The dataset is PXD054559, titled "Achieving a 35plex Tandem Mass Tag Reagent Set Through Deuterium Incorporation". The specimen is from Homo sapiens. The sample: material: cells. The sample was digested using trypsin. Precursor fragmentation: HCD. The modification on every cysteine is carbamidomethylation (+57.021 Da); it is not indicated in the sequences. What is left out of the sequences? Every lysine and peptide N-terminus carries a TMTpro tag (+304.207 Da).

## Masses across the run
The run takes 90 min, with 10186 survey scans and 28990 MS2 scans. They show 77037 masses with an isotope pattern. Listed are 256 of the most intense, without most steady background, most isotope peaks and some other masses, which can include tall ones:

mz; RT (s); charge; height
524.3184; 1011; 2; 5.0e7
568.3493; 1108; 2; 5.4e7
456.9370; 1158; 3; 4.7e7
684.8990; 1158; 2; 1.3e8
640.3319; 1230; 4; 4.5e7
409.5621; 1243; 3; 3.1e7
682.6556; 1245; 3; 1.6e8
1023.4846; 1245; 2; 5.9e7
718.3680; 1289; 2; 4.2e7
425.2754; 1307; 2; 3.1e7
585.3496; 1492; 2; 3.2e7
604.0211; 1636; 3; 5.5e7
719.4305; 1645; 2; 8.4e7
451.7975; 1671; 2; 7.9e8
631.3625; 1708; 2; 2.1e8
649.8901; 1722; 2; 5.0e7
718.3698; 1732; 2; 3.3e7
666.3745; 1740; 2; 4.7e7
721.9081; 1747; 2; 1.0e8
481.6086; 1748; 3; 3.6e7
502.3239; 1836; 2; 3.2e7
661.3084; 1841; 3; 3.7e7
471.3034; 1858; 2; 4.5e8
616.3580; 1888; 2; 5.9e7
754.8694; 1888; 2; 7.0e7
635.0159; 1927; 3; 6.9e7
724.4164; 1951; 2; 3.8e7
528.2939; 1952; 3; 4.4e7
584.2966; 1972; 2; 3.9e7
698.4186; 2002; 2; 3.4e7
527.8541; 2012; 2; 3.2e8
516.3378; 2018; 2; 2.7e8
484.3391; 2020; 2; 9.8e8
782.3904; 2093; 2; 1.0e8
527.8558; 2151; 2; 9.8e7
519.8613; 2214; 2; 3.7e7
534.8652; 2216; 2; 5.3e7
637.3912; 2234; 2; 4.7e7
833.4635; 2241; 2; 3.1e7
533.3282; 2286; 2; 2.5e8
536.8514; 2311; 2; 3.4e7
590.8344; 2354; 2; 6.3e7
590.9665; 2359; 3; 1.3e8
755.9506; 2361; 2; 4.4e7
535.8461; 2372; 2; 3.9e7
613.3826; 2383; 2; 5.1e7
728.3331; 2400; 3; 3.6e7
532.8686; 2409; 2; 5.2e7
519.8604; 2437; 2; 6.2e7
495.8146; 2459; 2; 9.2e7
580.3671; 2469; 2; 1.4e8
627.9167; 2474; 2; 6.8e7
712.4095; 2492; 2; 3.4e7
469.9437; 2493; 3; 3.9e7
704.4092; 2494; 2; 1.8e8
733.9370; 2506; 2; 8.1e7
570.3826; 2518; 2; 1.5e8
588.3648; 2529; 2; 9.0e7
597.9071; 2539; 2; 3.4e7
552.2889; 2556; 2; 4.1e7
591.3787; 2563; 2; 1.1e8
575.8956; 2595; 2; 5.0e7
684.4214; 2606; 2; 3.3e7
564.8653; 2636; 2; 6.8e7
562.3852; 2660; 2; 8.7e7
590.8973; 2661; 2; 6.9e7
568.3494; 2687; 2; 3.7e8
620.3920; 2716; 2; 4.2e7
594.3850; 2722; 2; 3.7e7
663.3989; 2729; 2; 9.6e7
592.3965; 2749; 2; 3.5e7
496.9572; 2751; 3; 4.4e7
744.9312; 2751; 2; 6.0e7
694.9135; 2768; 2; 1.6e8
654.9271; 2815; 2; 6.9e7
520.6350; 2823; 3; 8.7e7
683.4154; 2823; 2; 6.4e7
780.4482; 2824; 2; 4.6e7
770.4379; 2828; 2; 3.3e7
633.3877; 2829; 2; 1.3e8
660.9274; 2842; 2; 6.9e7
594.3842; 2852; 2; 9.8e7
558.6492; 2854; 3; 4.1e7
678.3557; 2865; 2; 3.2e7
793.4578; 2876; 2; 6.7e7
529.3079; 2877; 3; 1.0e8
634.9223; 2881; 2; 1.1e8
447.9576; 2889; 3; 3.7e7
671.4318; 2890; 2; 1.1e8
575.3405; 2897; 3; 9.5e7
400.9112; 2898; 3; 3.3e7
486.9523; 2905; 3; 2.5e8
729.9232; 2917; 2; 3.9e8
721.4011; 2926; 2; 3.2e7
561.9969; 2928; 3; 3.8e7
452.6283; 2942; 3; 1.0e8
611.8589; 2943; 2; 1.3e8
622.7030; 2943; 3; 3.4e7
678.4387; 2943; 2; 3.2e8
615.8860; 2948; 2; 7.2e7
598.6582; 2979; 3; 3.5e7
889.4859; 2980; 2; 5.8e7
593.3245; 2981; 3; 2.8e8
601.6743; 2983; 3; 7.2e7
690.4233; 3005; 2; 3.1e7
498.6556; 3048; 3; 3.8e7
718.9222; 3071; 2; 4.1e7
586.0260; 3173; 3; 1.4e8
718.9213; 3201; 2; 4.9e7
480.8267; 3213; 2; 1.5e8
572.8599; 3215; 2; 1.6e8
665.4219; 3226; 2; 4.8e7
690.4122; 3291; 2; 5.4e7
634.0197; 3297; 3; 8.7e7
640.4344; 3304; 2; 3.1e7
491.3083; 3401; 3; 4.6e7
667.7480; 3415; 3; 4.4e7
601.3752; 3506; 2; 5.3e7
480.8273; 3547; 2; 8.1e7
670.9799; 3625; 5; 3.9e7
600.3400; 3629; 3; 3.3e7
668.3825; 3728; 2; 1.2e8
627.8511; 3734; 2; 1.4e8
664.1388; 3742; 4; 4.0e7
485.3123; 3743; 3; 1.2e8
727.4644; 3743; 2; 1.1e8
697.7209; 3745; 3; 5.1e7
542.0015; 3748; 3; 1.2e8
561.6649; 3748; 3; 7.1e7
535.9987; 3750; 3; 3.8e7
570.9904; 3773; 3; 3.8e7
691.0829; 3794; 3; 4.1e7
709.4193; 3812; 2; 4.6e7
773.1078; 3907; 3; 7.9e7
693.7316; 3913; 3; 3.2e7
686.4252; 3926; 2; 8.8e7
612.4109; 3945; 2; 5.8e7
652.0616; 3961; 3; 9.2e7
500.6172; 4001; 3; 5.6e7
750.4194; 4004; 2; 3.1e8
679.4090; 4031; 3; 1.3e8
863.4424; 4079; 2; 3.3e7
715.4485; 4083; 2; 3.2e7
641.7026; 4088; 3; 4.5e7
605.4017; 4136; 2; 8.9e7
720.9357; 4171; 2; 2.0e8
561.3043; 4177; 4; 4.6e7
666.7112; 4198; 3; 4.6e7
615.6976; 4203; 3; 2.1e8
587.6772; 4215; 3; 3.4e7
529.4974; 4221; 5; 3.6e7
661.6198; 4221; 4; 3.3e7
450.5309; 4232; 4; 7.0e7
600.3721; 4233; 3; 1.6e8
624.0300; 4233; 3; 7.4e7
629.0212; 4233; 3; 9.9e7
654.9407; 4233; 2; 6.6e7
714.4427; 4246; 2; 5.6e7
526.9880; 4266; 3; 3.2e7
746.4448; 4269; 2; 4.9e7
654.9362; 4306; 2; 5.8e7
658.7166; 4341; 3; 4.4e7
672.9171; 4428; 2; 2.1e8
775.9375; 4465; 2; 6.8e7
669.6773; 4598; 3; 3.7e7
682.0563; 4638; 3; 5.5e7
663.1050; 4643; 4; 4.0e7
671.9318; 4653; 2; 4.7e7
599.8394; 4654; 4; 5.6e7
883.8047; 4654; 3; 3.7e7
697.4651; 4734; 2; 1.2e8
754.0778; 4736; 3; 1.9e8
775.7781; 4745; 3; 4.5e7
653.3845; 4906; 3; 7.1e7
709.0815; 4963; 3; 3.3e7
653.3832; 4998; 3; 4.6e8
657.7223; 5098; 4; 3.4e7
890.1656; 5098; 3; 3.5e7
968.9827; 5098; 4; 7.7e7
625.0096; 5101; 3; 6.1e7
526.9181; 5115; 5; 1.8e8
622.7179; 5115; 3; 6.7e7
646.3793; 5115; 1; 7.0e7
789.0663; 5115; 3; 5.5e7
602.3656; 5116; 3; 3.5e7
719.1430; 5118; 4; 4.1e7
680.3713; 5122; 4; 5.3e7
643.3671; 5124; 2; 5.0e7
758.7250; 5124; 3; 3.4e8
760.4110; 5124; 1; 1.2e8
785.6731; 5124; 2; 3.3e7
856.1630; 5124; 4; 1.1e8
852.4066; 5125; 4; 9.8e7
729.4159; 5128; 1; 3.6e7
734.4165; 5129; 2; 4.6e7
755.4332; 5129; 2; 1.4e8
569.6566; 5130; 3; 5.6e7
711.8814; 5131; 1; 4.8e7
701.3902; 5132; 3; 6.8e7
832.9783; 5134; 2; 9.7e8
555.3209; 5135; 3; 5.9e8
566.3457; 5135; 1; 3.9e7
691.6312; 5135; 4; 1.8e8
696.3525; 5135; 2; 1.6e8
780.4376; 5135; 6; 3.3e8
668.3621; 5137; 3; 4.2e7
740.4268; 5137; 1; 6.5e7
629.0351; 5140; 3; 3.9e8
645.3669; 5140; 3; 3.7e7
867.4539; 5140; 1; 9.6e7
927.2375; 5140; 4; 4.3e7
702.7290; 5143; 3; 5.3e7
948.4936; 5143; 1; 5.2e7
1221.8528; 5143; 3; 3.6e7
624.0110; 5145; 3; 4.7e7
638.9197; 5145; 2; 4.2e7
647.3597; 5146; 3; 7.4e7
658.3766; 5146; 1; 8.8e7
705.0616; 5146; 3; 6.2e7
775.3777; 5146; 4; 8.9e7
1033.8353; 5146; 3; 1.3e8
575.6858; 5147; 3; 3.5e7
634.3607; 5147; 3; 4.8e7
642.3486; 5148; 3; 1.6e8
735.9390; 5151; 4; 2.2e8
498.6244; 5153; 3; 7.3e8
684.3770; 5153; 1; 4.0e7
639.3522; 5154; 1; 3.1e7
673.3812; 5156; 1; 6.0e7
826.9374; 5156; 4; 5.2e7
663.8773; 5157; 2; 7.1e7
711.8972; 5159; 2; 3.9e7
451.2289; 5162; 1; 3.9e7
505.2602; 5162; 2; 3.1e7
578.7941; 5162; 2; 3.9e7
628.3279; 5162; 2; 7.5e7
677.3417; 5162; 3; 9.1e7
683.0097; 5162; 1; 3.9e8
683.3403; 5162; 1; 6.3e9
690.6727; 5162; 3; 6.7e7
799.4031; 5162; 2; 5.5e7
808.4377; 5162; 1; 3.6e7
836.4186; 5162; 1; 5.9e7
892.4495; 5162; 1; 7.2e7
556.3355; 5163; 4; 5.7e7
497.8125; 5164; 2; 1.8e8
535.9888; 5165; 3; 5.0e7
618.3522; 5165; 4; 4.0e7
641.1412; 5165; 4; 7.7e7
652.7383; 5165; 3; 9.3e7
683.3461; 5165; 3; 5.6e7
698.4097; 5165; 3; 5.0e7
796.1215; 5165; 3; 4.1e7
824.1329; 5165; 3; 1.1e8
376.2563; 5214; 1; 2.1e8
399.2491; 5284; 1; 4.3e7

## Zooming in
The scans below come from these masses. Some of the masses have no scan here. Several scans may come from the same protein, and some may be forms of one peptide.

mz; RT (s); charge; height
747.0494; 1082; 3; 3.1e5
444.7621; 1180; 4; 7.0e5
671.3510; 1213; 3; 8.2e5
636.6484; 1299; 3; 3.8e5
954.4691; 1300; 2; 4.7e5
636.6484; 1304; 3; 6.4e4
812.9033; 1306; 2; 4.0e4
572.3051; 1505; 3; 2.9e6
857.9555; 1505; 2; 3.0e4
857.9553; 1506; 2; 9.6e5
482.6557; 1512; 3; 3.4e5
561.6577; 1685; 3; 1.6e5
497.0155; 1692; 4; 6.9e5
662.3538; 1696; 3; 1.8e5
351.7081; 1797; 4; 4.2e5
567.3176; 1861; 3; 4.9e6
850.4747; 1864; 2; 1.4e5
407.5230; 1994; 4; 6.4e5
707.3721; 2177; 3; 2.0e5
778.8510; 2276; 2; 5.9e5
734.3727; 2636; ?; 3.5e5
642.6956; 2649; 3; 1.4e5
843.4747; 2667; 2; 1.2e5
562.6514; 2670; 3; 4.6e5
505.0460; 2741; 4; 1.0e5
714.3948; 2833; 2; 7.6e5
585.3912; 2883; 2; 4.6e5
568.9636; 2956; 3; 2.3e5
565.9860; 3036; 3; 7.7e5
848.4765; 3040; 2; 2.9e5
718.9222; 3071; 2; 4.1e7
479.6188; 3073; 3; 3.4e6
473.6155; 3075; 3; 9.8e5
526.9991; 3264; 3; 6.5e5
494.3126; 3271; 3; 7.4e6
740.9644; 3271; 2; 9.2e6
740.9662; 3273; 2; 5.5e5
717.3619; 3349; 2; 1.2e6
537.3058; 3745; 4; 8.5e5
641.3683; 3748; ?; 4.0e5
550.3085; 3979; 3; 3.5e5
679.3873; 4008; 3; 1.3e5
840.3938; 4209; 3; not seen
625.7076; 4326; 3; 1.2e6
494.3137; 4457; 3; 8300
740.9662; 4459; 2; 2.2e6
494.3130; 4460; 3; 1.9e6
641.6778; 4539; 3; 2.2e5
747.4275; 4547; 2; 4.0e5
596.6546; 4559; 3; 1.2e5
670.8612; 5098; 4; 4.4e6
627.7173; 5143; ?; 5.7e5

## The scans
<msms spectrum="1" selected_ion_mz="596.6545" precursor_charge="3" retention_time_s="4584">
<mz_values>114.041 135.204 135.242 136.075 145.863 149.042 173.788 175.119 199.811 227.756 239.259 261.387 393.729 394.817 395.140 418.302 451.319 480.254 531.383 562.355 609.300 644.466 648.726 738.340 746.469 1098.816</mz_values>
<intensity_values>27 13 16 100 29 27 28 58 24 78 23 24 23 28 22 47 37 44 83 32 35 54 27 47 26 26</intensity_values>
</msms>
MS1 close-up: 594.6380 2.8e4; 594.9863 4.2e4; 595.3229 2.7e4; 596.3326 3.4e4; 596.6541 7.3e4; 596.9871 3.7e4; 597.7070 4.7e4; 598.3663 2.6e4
Peptide: LLLENYEEYAAR (0.99)
Identified fragments: Imm-Y at 136.075, y1 at 175.119, b1 at 418.302, y4 at 480.254, b2 at 531.383, y5 at 609.300, b3 at 644.466, y6 at 738.340

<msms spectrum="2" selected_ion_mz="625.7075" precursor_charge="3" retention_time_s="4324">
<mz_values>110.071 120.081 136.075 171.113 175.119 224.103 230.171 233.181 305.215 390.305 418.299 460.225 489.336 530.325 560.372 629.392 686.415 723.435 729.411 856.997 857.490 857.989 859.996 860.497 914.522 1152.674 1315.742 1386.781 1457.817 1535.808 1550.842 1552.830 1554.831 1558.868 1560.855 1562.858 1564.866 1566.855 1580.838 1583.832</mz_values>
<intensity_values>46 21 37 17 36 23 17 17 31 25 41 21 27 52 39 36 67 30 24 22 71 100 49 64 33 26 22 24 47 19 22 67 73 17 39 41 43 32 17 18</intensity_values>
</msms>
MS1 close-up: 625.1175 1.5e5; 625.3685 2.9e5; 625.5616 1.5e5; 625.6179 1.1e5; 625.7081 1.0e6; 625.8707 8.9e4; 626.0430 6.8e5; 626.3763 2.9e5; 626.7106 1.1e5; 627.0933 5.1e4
Peptide: IAAYLFKGNNR (0.99)
Identified fragments: Imm-F at 120.081, Imm-Y at 136.075, y1 at 175.119, intact tag at 305.215, a1 at 390.305, b1 at 418.299, y4 at 460.225, b2 at 489.336, b3 at 560.372, b4 at 723.435, y10^2 at 729.411, y7 at 1152.674, y8 at 1315.742, y9 at 1386.781, y10 at 1457.817

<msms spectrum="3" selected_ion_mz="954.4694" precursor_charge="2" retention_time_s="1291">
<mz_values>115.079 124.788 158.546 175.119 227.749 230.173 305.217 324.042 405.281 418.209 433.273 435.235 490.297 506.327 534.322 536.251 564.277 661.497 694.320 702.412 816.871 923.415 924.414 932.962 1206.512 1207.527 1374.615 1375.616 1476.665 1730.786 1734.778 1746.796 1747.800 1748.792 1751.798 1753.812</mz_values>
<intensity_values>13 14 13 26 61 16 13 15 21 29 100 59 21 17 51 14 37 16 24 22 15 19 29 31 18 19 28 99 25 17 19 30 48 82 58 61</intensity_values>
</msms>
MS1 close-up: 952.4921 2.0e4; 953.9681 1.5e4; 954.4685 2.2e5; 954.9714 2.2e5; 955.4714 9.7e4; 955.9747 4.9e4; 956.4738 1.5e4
Peptide: QTPAGPETEEEPYR (0.99)
Identified fragments: y1 at 175.119, intact tag at 305.217, a1 at 405.281, y3-NH3 at 418.209, b1 at 433.273, y3 at 435.235, a2 at 506.327, b2 at 534.322, y4 at 564.277, b4 at 702.412, y7 at 923.415, y12 at 1374.615

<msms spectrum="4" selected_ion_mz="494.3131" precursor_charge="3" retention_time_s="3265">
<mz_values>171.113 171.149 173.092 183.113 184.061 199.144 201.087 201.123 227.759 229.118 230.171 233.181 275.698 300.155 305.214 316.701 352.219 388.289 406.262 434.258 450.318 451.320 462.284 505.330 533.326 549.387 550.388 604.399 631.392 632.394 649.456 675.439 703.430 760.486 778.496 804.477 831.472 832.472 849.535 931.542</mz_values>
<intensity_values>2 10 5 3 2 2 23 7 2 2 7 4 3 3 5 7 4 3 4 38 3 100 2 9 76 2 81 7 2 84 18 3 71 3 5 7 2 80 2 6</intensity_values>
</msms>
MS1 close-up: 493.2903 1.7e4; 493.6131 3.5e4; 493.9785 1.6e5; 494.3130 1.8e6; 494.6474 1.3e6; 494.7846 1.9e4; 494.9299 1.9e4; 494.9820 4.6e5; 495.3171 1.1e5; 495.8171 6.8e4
Peptide: EVVAEVVK (0.99)
Identified fragments: VA internal at 171.113, VV-CO internal at 171.149, AE-CO internal at 173.092, VV internal at 199.144, AE internal at 201.087, EV-CO internal at 201.123, EV internal at 229.118, y2^2 at 275.698, VAE internal at 300.155, intact tag at 305.214, a1 at 406.262, b1 at 434.258, y1 at 451.320, a2 at 505.330, b2 at 533.326, y2 at 550.388, a3 at 604.399, b3 at 632.394, y3 at 649.456, a4 at 675.439, b4 at 703.430, y4-H2O at 760.486, y4 at 778.496, a5 at 804.477, b5 at 832.472, y5 at 849.535, b6 at 931.542

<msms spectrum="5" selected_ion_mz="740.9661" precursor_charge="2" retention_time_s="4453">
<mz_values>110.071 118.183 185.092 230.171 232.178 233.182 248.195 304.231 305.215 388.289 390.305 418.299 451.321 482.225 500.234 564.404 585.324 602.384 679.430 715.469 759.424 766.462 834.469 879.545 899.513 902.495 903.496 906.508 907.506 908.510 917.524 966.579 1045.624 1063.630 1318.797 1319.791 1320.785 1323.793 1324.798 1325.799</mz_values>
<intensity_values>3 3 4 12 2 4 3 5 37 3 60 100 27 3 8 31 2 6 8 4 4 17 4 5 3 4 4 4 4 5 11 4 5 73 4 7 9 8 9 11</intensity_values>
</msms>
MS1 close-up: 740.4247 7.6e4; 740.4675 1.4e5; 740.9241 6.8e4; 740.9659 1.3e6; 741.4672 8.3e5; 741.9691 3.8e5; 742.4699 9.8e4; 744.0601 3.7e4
Peptide: IPSISDLK (0.99)
Identified fragments: PS internal at 185.092, intact tag at 305.215, a1 at 390.305, b1 at 418.299, y1 at 451.321, PSISD internal at 500.234, y2 at 564.404, b3 at 602.384, y3 at 679.430, b4 at 715.469, y4 at 766.462, y5 at 879.545, b6-H2O at 899.513, b6 at 917.524, y6 at 966.579, y7-H2O at 1045.624, y7 at 1063.630

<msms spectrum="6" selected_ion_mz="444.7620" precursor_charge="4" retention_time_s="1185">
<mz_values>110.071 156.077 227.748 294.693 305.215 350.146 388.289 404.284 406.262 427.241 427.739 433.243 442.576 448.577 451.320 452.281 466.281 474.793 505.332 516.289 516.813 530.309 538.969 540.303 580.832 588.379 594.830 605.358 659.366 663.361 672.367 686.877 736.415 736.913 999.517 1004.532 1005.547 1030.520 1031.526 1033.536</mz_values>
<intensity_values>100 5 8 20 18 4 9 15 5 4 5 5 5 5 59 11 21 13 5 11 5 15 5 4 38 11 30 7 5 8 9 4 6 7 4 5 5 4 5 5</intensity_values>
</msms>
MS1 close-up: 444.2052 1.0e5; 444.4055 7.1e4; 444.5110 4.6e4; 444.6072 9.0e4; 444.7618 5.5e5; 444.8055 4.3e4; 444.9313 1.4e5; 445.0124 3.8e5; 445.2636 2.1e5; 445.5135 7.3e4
Peptide: VLREEQEHK (0.98)
Identified fragments: Imm-H at 110.071, y2^2 at 294.693, intact tag at 305.215, b1 at 404.284, b8^3 at 442.576, y1 at 451.320, b5^2 at 466.281, b6^2 at 530.309, y2 at 588.379, b7^2 at 594.830, b8^2 at 663.361, y8^2 at 686.877

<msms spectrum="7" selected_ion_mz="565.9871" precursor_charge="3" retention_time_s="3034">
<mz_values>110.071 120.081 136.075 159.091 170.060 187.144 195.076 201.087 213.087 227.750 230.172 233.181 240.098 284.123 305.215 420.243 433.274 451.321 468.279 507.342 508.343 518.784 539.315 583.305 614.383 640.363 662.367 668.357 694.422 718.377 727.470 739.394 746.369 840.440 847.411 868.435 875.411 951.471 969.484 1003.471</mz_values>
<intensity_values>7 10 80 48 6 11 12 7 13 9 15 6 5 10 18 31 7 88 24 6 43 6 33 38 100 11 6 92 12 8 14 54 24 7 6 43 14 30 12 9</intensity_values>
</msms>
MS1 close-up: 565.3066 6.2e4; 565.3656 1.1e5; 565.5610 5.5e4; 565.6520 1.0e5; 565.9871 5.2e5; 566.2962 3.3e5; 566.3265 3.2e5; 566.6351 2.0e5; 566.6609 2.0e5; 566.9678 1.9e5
Peptide: YAEAETLYK (0.99)
Identified fragments: Imm-Y at 136.075, AE internal at 201.087, intact tag at 305.215, y1 at 451.321, b1 at 468.279, b2 at 539.315, y2 at 614.383, a3 at 640.363, b3 at 668.357, y3 at 727.470, b4 at 739.394, a5 at 840.440, b5 at 868.435, b6-H2O at 951.471, b6 at 969.484

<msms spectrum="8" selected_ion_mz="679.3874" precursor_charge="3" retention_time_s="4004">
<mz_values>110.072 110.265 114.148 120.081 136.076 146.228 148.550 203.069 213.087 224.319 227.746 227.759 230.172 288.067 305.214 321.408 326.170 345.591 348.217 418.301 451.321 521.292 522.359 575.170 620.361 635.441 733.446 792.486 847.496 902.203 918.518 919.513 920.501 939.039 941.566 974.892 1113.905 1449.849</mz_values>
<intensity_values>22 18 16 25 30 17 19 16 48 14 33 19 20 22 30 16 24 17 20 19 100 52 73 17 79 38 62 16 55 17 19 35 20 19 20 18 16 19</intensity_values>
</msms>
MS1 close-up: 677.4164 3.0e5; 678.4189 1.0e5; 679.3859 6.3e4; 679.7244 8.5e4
Peptide: SEVLNIDNPDLAK (0.99)
Identified fragments: PD internal at 213.087, intact tag at 305.214, PDL internal at 326.170, y1 at 451.321, b2 at 521.292, y2 at 522.359, b3 at 620.361, y3 at 635.441, b4 at 733.446, b5 at 847.496

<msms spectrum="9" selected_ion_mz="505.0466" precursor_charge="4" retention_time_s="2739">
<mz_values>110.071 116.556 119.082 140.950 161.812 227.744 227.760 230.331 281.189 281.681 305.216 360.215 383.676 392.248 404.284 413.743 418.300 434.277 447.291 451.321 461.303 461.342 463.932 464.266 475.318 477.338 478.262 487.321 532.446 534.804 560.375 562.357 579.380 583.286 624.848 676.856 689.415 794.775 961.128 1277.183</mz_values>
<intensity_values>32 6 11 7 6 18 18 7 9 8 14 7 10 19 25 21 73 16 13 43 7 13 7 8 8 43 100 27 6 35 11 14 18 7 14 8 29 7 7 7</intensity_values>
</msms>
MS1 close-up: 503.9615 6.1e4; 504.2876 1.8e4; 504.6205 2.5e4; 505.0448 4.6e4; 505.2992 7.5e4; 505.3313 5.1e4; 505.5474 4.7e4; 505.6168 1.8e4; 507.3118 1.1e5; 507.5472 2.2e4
Peptide: AAIEHELPTATQK (0.99)
Identified fragments: Imm-H at 110.071, y2-NH3^2 at 281.681, intact tag at 305.216, b5^2 at 413.743, b2 at 447.291, y1 at 451.321, b6^2 at 478.262, b7^2 at 534.804, b3 at 560.375, y2-NH3 at 562.357, y2 at 579.380, b9-H2O^2 at 624.848, b4 at 689.415

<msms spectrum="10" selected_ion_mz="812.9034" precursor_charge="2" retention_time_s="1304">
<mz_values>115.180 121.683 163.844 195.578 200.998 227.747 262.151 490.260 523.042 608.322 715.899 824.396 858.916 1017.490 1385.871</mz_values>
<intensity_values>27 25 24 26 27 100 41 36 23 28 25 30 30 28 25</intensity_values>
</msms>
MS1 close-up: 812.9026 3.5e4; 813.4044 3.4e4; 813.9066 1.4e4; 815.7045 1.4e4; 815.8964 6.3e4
Peptide: TSDSEVPDVESR (0.90)
Identified fragments: y2 at 262.151, y4 at 490.260, b3 at 608.322, b5 at 824.396, y9 at 1017.490

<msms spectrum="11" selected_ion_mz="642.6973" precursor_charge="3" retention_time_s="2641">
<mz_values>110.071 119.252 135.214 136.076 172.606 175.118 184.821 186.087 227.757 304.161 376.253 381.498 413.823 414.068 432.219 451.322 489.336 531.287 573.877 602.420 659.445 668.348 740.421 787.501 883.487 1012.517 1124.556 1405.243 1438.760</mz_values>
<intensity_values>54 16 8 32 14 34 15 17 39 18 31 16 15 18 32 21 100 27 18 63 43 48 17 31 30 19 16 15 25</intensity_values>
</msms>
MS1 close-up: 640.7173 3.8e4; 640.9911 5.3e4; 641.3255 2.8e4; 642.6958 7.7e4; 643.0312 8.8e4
Peptide: AILGQQETLHVQER (0.99)
Identified fragments: Imm-H at 110.071, y1 at 175.118, GQ internal at 186.087, y2 at 304.161, b1 at 376.253, y3 at 432.219, b2 at 489.336, y4 at 531.287, b3 at 602.420, b4 at 659.445, y5 at 668.348, b5 at 787.501

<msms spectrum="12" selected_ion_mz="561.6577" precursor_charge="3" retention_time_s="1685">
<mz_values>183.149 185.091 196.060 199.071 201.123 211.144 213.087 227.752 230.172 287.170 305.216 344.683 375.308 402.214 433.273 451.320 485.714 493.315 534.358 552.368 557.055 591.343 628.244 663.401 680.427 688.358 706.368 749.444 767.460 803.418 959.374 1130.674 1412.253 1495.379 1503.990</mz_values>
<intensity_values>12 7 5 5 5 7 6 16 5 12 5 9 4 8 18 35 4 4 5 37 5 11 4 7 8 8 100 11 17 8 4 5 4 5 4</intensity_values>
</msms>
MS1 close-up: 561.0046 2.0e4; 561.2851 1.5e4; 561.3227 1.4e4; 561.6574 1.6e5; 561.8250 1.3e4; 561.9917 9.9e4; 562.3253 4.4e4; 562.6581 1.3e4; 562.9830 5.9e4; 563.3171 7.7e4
Peptide: QGTDPISQTK (0.99)
Identified fragments: PI-CO internal at 183.149, DP-CO internal at 185.091, IS internal at 201.123, PI internal at 211.144, DP internal at 213.087, intact tag at 305.216, b1 at 433.273, y1 at 451.320, y2-H2O at 534.358, y2 at 552.368, b3 at 591.343, y3-NH3 at 663.401, y3 at 680.427, b4-H2O at 688.358, b4 at 706.368, y4-H2O at 749.444, y4 at 767.460, b5 at 803.418

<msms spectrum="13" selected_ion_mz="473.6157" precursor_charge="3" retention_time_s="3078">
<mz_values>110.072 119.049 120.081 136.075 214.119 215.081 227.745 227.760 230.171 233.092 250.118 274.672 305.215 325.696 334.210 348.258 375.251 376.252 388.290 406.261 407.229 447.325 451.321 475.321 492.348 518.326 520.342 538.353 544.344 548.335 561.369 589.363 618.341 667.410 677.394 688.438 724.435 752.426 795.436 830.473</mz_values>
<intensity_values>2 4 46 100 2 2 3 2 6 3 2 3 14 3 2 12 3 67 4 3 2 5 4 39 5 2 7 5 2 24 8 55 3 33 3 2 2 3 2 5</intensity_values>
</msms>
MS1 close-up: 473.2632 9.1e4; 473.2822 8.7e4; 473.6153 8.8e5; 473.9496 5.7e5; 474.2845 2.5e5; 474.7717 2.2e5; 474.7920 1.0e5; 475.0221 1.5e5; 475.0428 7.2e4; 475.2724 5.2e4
Peptide: AVNYFS(-h2o)K (0.70)
Identified fragments: Imm-F at 120.081, Imm-Y at 136.075, VN internal at 214.119, intact tag at 305.215, y3-NH3^2 at 325.696, y3^2 at 334.210, a1 at 348.258, b1 at 376.252, y4-NH3^2 at 407.229, a2 at 447.325, y1 at 451.321, b2 at 475.321, y2 at 520.342, a3 at 561.369, b3 at 589.363, y3 at 667.410, a4 at 724.435, b4 at 752.426, y4 at 830.473

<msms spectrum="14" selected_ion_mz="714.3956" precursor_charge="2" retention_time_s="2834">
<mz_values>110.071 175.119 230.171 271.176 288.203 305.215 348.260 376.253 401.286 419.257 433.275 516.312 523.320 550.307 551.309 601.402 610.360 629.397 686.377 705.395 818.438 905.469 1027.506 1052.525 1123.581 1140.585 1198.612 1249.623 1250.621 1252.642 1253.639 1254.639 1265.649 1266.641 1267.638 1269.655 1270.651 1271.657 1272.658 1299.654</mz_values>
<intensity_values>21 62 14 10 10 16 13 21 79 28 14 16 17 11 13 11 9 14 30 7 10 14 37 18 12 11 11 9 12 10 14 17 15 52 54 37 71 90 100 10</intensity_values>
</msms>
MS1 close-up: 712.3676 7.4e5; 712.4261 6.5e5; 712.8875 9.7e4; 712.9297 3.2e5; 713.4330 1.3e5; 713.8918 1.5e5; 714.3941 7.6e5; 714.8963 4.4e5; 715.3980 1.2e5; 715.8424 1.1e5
Peptide: AFSQSSDLIR (0.99)
Identified fragments: y1 at 175.119, y2-NH3 at 271.176, y2 at 288.203, intact tag at 305.215, a1 at 348.260, b1 at 376.253, y3 at 401.286, y4 at 516.312, b2 at 523.320, b3 at 610.360, prec-H2O^2 at 705.395, y7 at 818.438, y8 at 905.469, b7 at 1027.506, y9 at 1052.525, b8 at 1140.585

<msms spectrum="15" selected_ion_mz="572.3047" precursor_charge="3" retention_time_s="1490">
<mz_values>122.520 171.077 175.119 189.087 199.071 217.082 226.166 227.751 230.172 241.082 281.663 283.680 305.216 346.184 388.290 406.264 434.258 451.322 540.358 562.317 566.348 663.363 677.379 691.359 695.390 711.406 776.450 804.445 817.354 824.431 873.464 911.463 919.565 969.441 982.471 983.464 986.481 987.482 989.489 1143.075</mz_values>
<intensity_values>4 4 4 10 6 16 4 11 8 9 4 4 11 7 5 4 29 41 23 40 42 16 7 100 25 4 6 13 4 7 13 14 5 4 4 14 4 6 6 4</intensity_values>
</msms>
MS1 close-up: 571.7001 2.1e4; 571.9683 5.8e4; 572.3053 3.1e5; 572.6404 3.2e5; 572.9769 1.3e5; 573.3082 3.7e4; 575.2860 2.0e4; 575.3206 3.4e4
Peptide: EQELSEEDK (0.99)
Identified fragments: SE-CO internal at 189.087, SE-H2O internal at 199.071, SE internal at 217.082, y1^2 at 226.166, y2^2 at 283.680, intact tag at 305.216, a1 at 406.264, b1 at 434.258, y1 at 451.322, b2 at 562.317, y2 at 566.348, a3 at 663.363, y3-H2O at 677.379, b3 at 691.359, y3 at 695.390, a4 at 776.450, b4 at 804.445, y4 at 824.431, b5-H2O at 873.464, y5 at 911.463

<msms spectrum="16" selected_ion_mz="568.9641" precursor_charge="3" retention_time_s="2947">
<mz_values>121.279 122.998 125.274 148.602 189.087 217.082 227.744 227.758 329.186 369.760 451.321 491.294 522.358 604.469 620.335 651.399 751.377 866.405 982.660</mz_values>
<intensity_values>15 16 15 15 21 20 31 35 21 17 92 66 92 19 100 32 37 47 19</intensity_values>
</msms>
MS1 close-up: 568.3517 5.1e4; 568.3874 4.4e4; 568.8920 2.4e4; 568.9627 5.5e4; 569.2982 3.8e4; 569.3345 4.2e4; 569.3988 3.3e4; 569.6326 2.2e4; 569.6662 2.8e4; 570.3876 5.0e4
Peptide: WEMDTSEAK (0.99)
Identified fragments: TS internal at 189.087, DT internal at 217.082, y1 at 451.321, b1 at 491.294, y2 at 522.358, b2 at 620.335, y3 at 651.399, b3 at 751.377, b4 at 866.405

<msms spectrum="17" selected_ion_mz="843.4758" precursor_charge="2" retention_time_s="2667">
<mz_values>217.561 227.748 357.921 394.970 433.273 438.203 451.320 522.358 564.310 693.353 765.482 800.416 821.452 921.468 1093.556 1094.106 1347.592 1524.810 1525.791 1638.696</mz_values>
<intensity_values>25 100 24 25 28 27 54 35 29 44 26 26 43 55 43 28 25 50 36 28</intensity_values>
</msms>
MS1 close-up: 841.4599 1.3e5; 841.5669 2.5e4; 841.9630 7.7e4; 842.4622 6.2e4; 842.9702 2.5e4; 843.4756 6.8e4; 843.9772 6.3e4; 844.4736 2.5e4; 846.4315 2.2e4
Peptide: QMELDTAAAK (0.99)
Identified fragments: b1 at 433.273, y1 at 451.320, y2 at 522.358, b2 at 564.310, b3 at 693.353, y5 at 765.482, b5 at 921.468, b7 at 1093.556

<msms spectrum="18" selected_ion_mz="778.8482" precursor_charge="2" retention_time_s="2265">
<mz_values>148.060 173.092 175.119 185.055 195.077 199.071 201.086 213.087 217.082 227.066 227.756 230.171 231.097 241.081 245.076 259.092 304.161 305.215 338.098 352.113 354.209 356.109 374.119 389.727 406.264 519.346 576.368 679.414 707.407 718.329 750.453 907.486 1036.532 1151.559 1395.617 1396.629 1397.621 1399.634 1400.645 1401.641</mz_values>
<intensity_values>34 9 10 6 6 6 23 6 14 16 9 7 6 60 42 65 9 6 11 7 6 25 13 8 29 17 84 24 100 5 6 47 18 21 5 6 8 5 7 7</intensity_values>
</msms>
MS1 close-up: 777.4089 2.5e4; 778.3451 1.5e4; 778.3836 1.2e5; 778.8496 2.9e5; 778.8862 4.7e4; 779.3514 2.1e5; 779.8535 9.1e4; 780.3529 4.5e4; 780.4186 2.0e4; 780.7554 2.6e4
Peptide: TLGMAEEDEEE (0.99)
Identified fragments: y1 at 148.060, AE-CO internal at 173.092, AE internal at 201.086, ED-CO internal at 217.082, ED-H2O internal at 227.066, ED internal at 245.076, y2-H2O at 259.092, intact tag at 305.215, EED-H2O internal at 356.109, EED internal at 374.119, b1 at 406.264, b2 at 519.346, b3 at 576.368, a4 at 679.414, b4 at 707.407, b6 at 907.486, b7 at 1036.532, b8 at 1151.559

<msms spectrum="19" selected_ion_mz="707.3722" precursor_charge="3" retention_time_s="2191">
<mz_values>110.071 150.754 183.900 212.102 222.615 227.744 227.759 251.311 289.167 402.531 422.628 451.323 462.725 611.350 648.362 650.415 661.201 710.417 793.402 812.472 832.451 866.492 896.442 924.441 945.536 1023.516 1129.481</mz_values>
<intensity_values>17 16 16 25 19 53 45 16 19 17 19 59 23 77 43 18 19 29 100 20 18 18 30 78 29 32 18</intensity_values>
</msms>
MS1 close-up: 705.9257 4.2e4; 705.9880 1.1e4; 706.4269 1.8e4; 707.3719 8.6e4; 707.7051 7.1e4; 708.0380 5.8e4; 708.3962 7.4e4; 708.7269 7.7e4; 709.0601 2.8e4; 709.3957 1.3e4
Peptide: ESTGNMVTGQTVCK (0.90)
Identified fragments: y1 at 451.323, y2 at 611.350, y3 at 710.417, b5 at 793.402, a6 at 896.442, b6 at 924.441, b7 at 1023.516

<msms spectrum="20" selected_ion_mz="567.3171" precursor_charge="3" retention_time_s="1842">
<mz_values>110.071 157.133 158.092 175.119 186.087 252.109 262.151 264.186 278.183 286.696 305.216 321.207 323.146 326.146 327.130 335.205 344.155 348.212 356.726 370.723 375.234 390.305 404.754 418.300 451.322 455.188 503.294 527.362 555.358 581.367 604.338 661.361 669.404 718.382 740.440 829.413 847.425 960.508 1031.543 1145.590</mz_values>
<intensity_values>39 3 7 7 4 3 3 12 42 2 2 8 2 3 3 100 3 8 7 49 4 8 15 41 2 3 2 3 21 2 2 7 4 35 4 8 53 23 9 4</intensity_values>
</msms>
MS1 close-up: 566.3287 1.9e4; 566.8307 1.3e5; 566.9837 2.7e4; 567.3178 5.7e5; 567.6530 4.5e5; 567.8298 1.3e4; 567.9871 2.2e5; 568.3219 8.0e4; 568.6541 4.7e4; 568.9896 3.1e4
Peptide: LHNAIEGGTQLSR (0.99)
Identified fragments: Imm-H at 110.071, y1-NH3 at 158.092, y1 at 175.119, NA internal at 186.087, HN internal at 252.109, y2 at 262.151, b2^2 at 278.183, intact tag at 305.216, HNA internal at 323.146, b3^2 at 335.205, GGTQ internal at 344.155, b4^2 at 370.723, y3 at 375.234, a1 at 390.305, b1 at 418.300, y4 at 503.294, a2 at 527.362, b2 at 555.358, y5 at 604.338, y6 at 661.361, b3 at 669.404, y7 at 718.382, b4 at 740.440, y8-H2O at 829.413, y8 at 847.425, y9 at 960.508, y10 at 1031.543, y11 at 1145.590

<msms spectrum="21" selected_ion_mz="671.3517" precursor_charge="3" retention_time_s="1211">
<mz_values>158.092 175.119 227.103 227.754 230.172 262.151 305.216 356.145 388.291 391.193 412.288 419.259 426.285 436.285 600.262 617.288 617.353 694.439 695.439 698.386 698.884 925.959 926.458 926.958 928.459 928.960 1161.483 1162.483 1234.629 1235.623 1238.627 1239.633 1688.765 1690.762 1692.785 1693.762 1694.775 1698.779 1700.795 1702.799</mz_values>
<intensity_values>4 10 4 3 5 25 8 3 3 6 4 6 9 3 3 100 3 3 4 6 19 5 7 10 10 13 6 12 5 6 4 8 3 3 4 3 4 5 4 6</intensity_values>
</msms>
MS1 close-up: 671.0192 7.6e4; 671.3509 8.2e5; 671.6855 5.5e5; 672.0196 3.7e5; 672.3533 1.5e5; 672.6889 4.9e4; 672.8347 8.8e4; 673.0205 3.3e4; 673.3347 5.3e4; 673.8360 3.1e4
Peptide: NKPNMSDPEESR (0.99)
Identified fragments: y1-NH3 at 158.092, y1 at 175.119, PE internal at 227.103, y2 at 262.151, intact tag at 305.216, PEE internal at 356.145, y3 at 391.193, b1 at 419.259, b2^2 at 426.285, y5-NH3 at 600.262, y5 at 617.288, b7^2 at 698.386, y10 at 1161.483

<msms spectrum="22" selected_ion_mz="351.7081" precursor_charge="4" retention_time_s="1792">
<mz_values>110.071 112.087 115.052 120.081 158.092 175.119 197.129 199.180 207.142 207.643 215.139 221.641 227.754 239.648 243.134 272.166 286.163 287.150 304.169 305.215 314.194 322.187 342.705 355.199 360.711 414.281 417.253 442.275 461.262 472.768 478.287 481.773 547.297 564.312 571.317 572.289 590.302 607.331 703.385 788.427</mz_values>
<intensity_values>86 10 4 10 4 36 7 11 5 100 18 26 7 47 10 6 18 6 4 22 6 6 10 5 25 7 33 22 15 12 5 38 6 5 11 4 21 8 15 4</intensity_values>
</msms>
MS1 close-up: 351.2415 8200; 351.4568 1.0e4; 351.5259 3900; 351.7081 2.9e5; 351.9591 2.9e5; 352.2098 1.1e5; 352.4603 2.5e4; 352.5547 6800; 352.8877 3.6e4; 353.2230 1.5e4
Peptide: HELIEFRR (0.99)
Identified fragments: Imm-H at 110.071, Imm-R-NH3 at 112.087, Imm-F at 120.081, y1-NH3 at 158.092, y1 at 175.119, EL-CO internal at 215.139, b1^2 at 221.641, y3^2 at 239.648, EL internal at 243.134, b2^2 at 286.163, y4^2 at 304.169, intact tag at 305.215, y2-NH3 at 314.194, b3^2 at 342.705, y5^2 at 360.711, a1 at 414.281, y6^2 at 417.253, b1 at 442.275, y3-NH3 at 461.262, y7-H2O^2 at 472.768, y3 at 478.287, y7^2 at 481.773, b2 at 571.317, y4-NH3 at 590.302, y4 at 607.331, y5-NH3 at 703.385

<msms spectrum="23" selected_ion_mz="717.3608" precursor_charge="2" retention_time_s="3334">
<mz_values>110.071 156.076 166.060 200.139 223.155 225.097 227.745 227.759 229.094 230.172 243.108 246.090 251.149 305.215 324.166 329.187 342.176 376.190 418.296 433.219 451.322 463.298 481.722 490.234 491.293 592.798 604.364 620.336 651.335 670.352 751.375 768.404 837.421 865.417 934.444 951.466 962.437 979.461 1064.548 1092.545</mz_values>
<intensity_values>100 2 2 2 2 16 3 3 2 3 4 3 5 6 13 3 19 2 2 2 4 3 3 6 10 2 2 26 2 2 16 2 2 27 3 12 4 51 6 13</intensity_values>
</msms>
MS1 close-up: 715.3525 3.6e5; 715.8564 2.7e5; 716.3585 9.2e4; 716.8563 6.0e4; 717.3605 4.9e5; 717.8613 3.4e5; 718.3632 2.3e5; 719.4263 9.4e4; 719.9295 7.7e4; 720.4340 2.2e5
Peptide: WEMNNIHSV (0.99)
Identified fragments: Imm-H at 110.071, IH-CO internal at 223.155, HS internal at 225.097, NN internal at 229.094, MN internal at 246.090, IH internal at 251.149, intact tag at 305.215, y3-H2O at 324.166, y3 at 342.176, a1 at 463.298, b1 at 491.293, b2 at 620.336, b3 at 751.375, a4 at 837.421, b4 at 865.417, a5 at 951.466, b5-NH3 at 962.437, b5 at 979.461, a6 at 1064.548, b6 at 1092.545

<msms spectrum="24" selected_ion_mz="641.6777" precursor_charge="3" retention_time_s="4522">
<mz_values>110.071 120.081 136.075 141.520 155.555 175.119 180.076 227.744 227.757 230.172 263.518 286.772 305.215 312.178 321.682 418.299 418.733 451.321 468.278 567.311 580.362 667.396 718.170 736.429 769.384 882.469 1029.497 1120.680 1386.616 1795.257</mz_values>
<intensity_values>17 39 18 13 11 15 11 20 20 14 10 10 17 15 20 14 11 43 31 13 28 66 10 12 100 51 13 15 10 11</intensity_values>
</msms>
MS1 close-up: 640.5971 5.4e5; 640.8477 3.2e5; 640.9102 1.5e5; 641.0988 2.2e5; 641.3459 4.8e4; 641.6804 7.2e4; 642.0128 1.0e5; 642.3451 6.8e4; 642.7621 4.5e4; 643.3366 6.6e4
Peptide: YWDLM(ox)NLSEK (0.99)
Identified fragments: Imm-Y at 136.075, intact tag at 305.215, y1 at 451.321, b1 at 468.278, y2 at 580.362, y3 at 667.396, b3 at 769.384, b4 at 882.469, b5 at 1029.497

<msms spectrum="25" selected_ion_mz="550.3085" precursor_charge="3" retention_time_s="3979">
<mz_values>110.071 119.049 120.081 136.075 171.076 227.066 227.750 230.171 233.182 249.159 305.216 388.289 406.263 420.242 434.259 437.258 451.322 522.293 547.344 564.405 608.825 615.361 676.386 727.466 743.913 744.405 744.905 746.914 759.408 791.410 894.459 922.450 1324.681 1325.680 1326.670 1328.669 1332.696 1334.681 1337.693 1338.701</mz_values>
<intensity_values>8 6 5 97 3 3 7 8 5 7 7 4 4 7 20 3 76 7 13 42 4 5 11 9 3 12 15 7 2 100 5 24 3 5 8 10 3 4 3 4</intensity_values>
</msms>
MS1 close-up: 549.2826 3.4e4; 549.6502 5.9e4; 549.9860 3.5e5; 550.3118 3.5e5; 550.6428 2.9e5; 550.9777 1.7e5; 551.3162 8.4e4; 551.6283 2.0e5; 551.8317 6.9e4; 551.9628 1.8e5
Peptide: ELEDMYLK (0.99)
Identified fragments: Imm-Y at 136.075, intact tag at 305.216, a1 at 406.263, b1 at 434.259, y1 at 451.322, b2 at 547.344, y2 at 564.405, b3 at 676.386, y3 at 727.466, b4 at 791.410, a5 at 894.459, b5 at 922.450

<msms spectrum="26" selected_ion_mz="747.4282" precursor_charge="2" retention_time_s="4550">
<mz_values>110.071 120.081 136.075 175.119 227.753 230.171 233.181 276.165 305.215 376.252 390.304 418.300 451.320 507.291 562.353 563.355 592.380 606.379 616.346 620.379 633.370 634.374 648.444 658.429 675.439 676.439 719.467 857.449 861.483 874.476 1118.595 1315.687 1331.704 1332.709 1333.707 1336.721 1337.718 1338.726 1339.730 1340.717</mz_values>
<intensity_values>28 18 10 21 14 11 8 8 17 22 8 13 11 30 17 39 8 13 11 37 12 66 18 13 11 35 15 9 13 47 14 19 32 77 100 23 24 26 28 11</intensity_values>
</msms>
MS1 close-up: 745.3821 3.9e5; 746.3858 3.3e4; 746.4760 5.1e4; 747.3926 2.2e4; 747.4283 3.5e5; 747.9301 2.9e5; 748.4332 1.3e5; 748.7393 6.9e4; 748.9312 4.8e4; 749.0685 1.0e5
Peptide: AMLPGSPLFTR (0.99)
Identified fragments: Imm-F at 120.081, y1 at 175.119, y2 at 276.165, intact tag at 305.215, b1 at 376.252, b2 at 507.291, a3 at 592.380, y5-NH3 at 616.346, b3 at 620.379, y5 at 633.370, y8-NH3 at 857.449, b6 at 861.483, y8 at 874.476, y10 at 1118.595

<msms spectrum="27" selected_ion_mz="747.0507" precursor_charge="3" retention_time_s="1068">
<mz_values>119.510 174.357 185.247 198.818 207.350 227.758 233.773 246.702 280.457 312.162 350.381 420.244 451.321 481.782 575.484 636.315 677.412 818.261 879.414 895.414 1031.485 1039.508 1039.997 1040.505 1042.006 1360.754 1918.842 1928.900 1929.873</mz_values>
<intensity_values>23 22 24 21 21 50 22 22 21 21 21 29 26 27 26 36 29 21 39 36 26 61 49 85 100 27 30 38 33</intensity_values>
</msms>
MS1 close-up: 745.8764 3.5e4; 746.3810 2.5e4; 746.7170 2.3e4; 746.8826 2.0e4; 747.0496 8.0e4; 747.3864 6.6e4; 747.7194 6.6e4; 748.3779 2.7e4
Peptide: DSEENPATEERPEK (0.90)
Identified fragments: b1 at 420.244, y1 at 451.321, y5^2 at 481.782, b3 at 636.315, y3 at 677.412, b5 at 879.414, y9 at 1360.754

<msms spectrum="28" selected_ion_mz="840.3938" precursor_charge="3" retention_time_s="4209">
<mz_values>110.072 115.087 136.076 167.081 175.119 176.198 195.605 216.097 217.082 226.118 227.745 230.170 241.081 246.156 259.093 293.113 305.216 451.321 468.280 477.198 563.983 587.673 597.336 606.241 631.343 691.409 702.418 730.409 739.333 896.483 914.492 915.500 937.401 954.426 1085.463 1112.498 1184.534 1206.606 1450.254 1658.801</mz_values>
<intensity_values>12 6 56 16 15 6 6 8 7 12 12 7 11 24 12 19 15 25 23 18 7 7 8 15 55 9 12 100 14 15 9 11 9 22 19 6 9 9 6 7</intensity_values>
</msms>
Peptide: YYVPSYEEVMNTNYSEAR (0.99)
Identified fragments: Imm-Y at 136.076, y1 at 175.119, NT internal at 216.097, SE internal at 217.082, EE-H2O internal at 241.081, y2 at 246.156, EE internal at 259.093, YE internal at 293.113, intact tag at 305.216, b1 at 468.280, PSYE internal at 477.198, PSYEE internal at 606.241, b2 at 631.343, a3 at 702.418, b3 at 730.409, y6 at 739.333, b5-H2O at 896.483, b5 at 914.492, y8-NH3 at 937.401, y8 at 954.426, y9 at 1085.463, y10 at 1184.534, b7 at 1206.606

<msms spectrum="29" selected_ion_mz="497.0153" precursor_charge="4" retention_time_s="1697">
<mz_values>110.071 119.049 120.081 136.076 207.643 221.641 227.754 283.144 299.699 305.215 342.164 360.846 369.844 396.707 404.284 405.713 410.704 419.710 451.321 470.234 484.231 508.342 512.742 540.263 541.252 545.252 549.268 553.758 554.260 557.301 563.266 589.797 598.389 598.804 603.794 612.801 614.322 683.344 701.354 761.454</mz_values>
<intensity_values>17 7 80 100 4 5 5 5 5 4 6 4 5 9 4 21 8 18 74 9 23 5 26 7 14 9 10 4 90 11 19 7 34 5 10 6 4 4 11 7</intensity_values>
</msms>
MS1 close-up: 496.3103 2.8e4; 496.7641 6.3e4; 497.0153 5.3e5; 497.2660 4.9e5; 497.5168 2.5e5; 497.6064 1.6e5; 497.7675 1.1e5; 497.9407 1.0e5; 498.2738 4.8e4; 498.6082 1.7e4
Peptide: HDGSHEGTVYFK (0.99)
Identified fragments: Imm-H at 110.071, Imm-F at 120.081, Imm-Y at 136.076, b1^2 at 221.641, y2^2 at 299.699, intact tag at 305.215, b7^3 at 342.164, b5-H2O^2 at 410.704, b5^2 at 419.710, y1 at 451.321, b6^2 at 484.231, b7^2 at 512.742, b8-H2O^2 at 554.260, b2 at 557.301, b8^2 at 563.266, y2 at 598.389, b9-H2O^2 at 603.794, b9^2 at 612.801, b3 at 614.322, b4-H2O at 683.344, b4 at 701.354, y3 at 761.454

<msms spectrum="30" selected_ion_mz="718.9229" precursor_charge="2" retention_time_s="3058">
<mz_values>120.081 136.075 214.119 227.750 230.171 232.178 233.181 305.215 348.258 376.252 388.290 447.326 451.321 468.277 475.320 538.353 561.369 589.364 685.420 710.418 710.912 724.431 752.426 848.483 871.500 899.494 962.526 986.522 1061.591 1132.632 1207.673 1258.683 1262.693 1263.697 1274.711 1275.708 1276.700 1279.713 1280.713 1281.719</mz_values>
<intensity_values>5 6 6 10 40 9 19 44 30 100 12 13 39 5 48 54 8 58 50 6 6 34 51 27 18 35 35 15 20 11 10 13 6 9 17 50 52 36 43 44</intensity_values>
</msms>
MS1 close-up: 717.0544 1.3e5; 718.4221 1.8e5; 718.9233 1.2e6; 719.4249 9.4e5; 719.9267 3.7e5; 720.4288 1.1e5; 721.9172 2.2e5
Peptide: AVNYFSK (0.99)
Identified fragments: Imm-F at 120.081, Imm-Y at 136.075, VN internal at 214.119, intact tag at 305.215, a1 at 348.258, b1 at 376.252, a2 at 447.326, y1 at 451.321, b2 at 475.320, y2 at 538.353, a3 at 561.369, b3 at 589.364, y3 at 685.420, a4 at 724.431, b4 at 752.426, y4 at 848.483, a5 at 871.500, b5 at 899.494, y5 at 962.526, b6 at 986.522, y6 at 1061.591

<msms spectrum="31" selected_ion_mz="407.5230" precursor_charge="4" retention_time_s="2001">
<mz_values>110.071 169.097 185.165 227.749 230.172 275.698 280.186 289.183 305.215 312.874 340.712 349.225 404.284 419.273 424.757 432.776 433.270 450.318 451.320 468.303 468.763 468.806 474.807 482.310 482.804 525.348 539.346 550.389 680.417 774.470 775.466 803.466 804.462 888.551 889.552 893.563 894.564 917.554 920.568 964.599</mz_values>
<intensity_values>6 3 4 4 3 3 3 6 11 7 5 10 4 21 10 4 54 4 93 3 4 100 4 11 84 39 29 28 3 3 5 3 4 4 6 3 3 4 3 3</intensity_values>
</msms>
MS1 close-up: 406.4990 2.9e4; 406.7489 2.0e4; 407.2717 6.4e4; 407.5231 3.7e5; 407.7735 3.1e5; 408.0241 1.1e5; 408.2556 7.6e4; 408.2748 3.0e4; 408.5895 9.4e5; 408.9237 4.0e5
Peptide: VHRPAVLVK (0.98)
Identified fragments: Imm-H at 110.071, PA internal at 169.097, y2^2 at 275.698, b5^3 at 289.183, intact tag at 305.215, b3-NH3^2 at 340.712, b3^2 at 349.225, b1 at 404.284, b5-NH3^2 at 424.757, b5^2 at 433.270, y1 at 451.320, b6^2 at 482.804, b7^2 at 539.346, y2 at 550.389, b3-NH3 at 680.417, b6 at 964.599

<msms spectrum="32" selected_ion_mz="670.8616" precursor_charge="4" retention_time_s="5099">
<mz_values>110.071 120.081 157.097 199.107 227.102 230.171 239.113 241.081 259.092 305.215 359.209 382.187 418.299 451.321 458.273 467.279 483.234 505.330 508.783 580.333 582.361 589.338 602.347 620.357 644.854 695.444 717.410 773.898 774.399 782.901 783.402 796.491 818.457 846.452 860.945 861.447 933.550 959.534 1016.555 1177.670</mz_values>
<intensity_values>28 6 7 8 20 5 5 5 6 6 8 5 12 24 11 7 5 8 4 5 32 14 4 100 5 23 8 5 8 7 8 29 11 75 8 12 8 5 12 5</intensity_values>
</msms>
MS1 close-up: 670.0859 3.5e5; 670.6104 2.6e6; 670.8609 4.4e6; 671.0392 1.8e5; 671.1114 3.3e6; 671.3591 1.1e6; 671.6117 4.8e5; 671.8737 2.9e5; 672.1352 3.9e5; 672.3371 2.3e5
Peptide: LSDPELGVEEEPFHTIMK via the M+1 peak (0.99)
Identified fragments: Imm-H at 110.071, Imm-F at 120.081, GV internal at 157.097, PE-CO internal at 199.107, PE internal at 227.102, HT internal at 239.113, EE-H2O internal at 241.081, EE internal at 259.092, intact tag at 305.215, PFH internal at 382.187, b1 at 418.299, y1 at 451.321, y5-H2O^2 at 458.273, y5^2 at 467.279, PFHT internal at 483.234, b2 at 505.330, y7-H2O^2 at 580.333, y2 at 582.361, y7^2 at 589.338, b3-H2O at 602.347, b3 at 620.357, y8-H2O^2 at 644.854, y3 at 695.444, b4 at 717.410, y10-H2O^2 at 773.898, y10-H2O^2 13C at 774.399, y10^2 at 782.901, y10^2 13C at 783.402, y4 at 796.491, a5 at 818.457, b5 at 846.452, y12^2 at 860.945, y12^2 13C at 861.447, y5 at 933.550, b6 at 959.534, b7 at 1016.555, y7 at 1177.670

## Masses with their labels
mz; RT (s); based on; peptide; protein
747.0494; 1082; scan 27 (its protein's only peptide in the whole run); DSEENPATEERPEK; STX18 (rests on one peptide)
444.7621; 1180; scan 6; VLREEQEHK; NCAPD2
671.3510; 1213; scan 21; NKPNMSDPEESR; NCAPD2
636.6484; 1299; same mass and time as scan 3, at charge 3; QTPAGPETEEEPYR; MTX1
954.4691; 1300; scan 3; QTPAGPETEEEPYR; MTX1
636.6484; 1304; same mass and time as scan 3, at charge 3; QTPAGPETEEEPYR; MTX1
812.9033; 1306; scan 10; TSDSEVPDVESR; PPP1R21
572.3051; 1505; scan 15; EQELSEEDK; PSMD2
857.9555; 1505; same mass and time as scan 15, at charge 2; EQELSEEDK; PSMD2
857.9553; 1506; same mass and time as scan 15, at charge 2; EQELSEEDK; PSMD2
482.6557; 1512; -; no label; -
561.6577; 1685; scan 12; QGTDPISQTK; KLC4
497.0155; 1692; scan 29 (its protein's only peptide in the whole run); HDGSHEGTVYFK; TBCE (rests on one peptide)
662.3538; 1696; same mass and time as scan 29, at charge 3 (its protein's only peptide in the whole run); HDGSHEGTVYFK; TBCE (rests on one peptide)
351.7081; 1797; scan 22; HELIEFRR; CLTC
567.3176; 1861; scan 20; LHNAIEGGTQLSR; DKC1
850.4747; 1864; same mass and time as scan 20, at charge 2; LHNAIEGGTQLSR; DKC1
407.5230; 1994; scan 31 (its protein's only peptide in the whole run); VHRPAVLVK; DHODH (rests on one peptide)
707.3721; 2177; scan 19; ESTGNMVTGQTVCK; NCAPD2
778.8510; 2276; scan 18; TLGMAEEDEEE; MTX1
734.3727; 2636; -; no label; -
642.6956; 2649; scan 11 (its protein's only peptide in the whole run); AILGQQETLHVQER; SLC25A23 (rests on one peptide)
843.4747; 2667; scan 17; QMELDTAAAK; PPP1R13L
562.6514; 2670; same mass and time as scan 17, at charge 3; QMELDTAAAK; PPP1R13L
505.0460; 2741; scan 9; AAIEHELPTATQK; PPP1R21
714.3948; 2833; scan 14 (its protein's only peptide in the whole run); AFSQSSDLIR; ZNF768 (rests on one peptide)
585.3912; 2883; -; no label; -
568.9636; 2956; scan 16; WEMDTSEAK; YLPM1
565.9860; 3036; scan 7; YAEAETLYK; KLC4
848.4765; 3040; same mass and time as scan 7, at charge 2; YAEAETLYK; KLC4
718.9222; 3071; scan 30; AVNYFSK; CLTC
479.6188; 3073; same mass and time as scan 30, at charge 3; AVNYFSK; CLTC
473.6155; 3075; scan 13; AVNYFS(-h2o)K (uncertain); CLTC, if the peptide is right
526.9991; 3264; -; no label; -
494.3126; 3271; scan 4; EVVAEVVK; DKC1
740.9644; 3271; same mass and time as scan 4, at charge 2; EVVAEVVK; DKC1
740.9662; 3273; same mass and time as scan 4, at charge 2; EVVAEVVK; DKC1
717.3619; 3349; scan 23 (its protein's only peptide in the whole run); WEMNNIHSV; GALNT7 (rests on one peptide)
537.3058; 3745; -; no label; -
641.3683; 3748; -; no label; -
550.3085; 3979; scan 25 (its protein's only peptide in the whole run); ELEDMYLK; SWAP70 (rests on one peptide)
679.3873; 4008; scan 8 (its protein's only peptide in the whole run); SEVLNIDNPDLAK; TYW5 (rests on one peptide)
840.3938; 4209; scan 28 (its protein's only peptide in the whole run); YYVPSYEEVMNTNYSEAR; TMEM51 (rests on one peptide)
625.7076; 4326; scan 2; IAAYLFKGNNR; CLTC
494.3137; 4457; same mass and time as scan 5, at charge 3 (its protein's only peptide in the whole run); IPSISDLK; GFM1 (rests on one peptide)
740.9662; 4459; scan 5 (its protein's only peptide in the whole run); IPSISDLK; GFM1 (rests on one peptide)
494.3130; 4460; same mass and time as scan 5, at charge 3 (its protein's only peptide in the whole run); IPSISDLK; GFM1 (rests on one peptide)
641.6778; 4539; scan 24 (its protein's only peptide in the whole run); YWDLM(ox)NLSEK; GTPBP4 (rests on one peptide)
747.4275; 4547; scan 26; AMLPGSPLFTR; PPP1R13L
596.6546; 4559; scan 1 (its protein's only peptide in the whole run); LLLENYEEYAAR; UBE2S (rests on one peptide)
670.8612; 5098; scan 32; LSDPELGVEEEPFHTIMK via the M+1 peak; NCAPD2
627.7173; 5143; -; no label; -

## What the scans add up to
- Scans 2, 22 and 30: 3 peptides of Clathrin heavy chain 1 (CLTC, Q00610). These scans cover residues 1435-1441 and 1502-1520 of its 1675 residues. Scan 13 may belong here too.
- Scans 3 and 18: 2 peptides of Metaxin-1 (MTX1, Q13505). These scans cover residues 403-416 and 456-466 of its 466 residues.
- Scans 4 and 20: 2 peptides of H/ACA ribonucleoprotein complex subunit DKC1 (DKC1, O60832). These scans cover residues 159-171 and 426-433 of its 514 residues.
- Scans 6, 19, 21 and 32: 4 peptides of Condensin complex subunit 1 (NCAPD2, Q15021). These scans cover residues 584-609, 954-962 and 1174-1191 of its 1401 residues.
- Scans 7 and 12: 2 peptides of Kinesin light chain 4 (KLC4, Q9NSK0). These scans cover residues 395-403 and 496-505 of its 619 residues.
- Scans 9 and 10: 2 peptides of Protein phosphatase 1 regulatory subunit 21 (PPP1R21, Q6ZMI0). These scans cover residues 449-461 and 652-663 of its 780 residues.
- Scans 17 and 26: 2 peptides of RelA-associated inhibitor (PPP1R13L, Q8WUF5). These scans cover residues 29-38 and 390-400 of its 828 residues.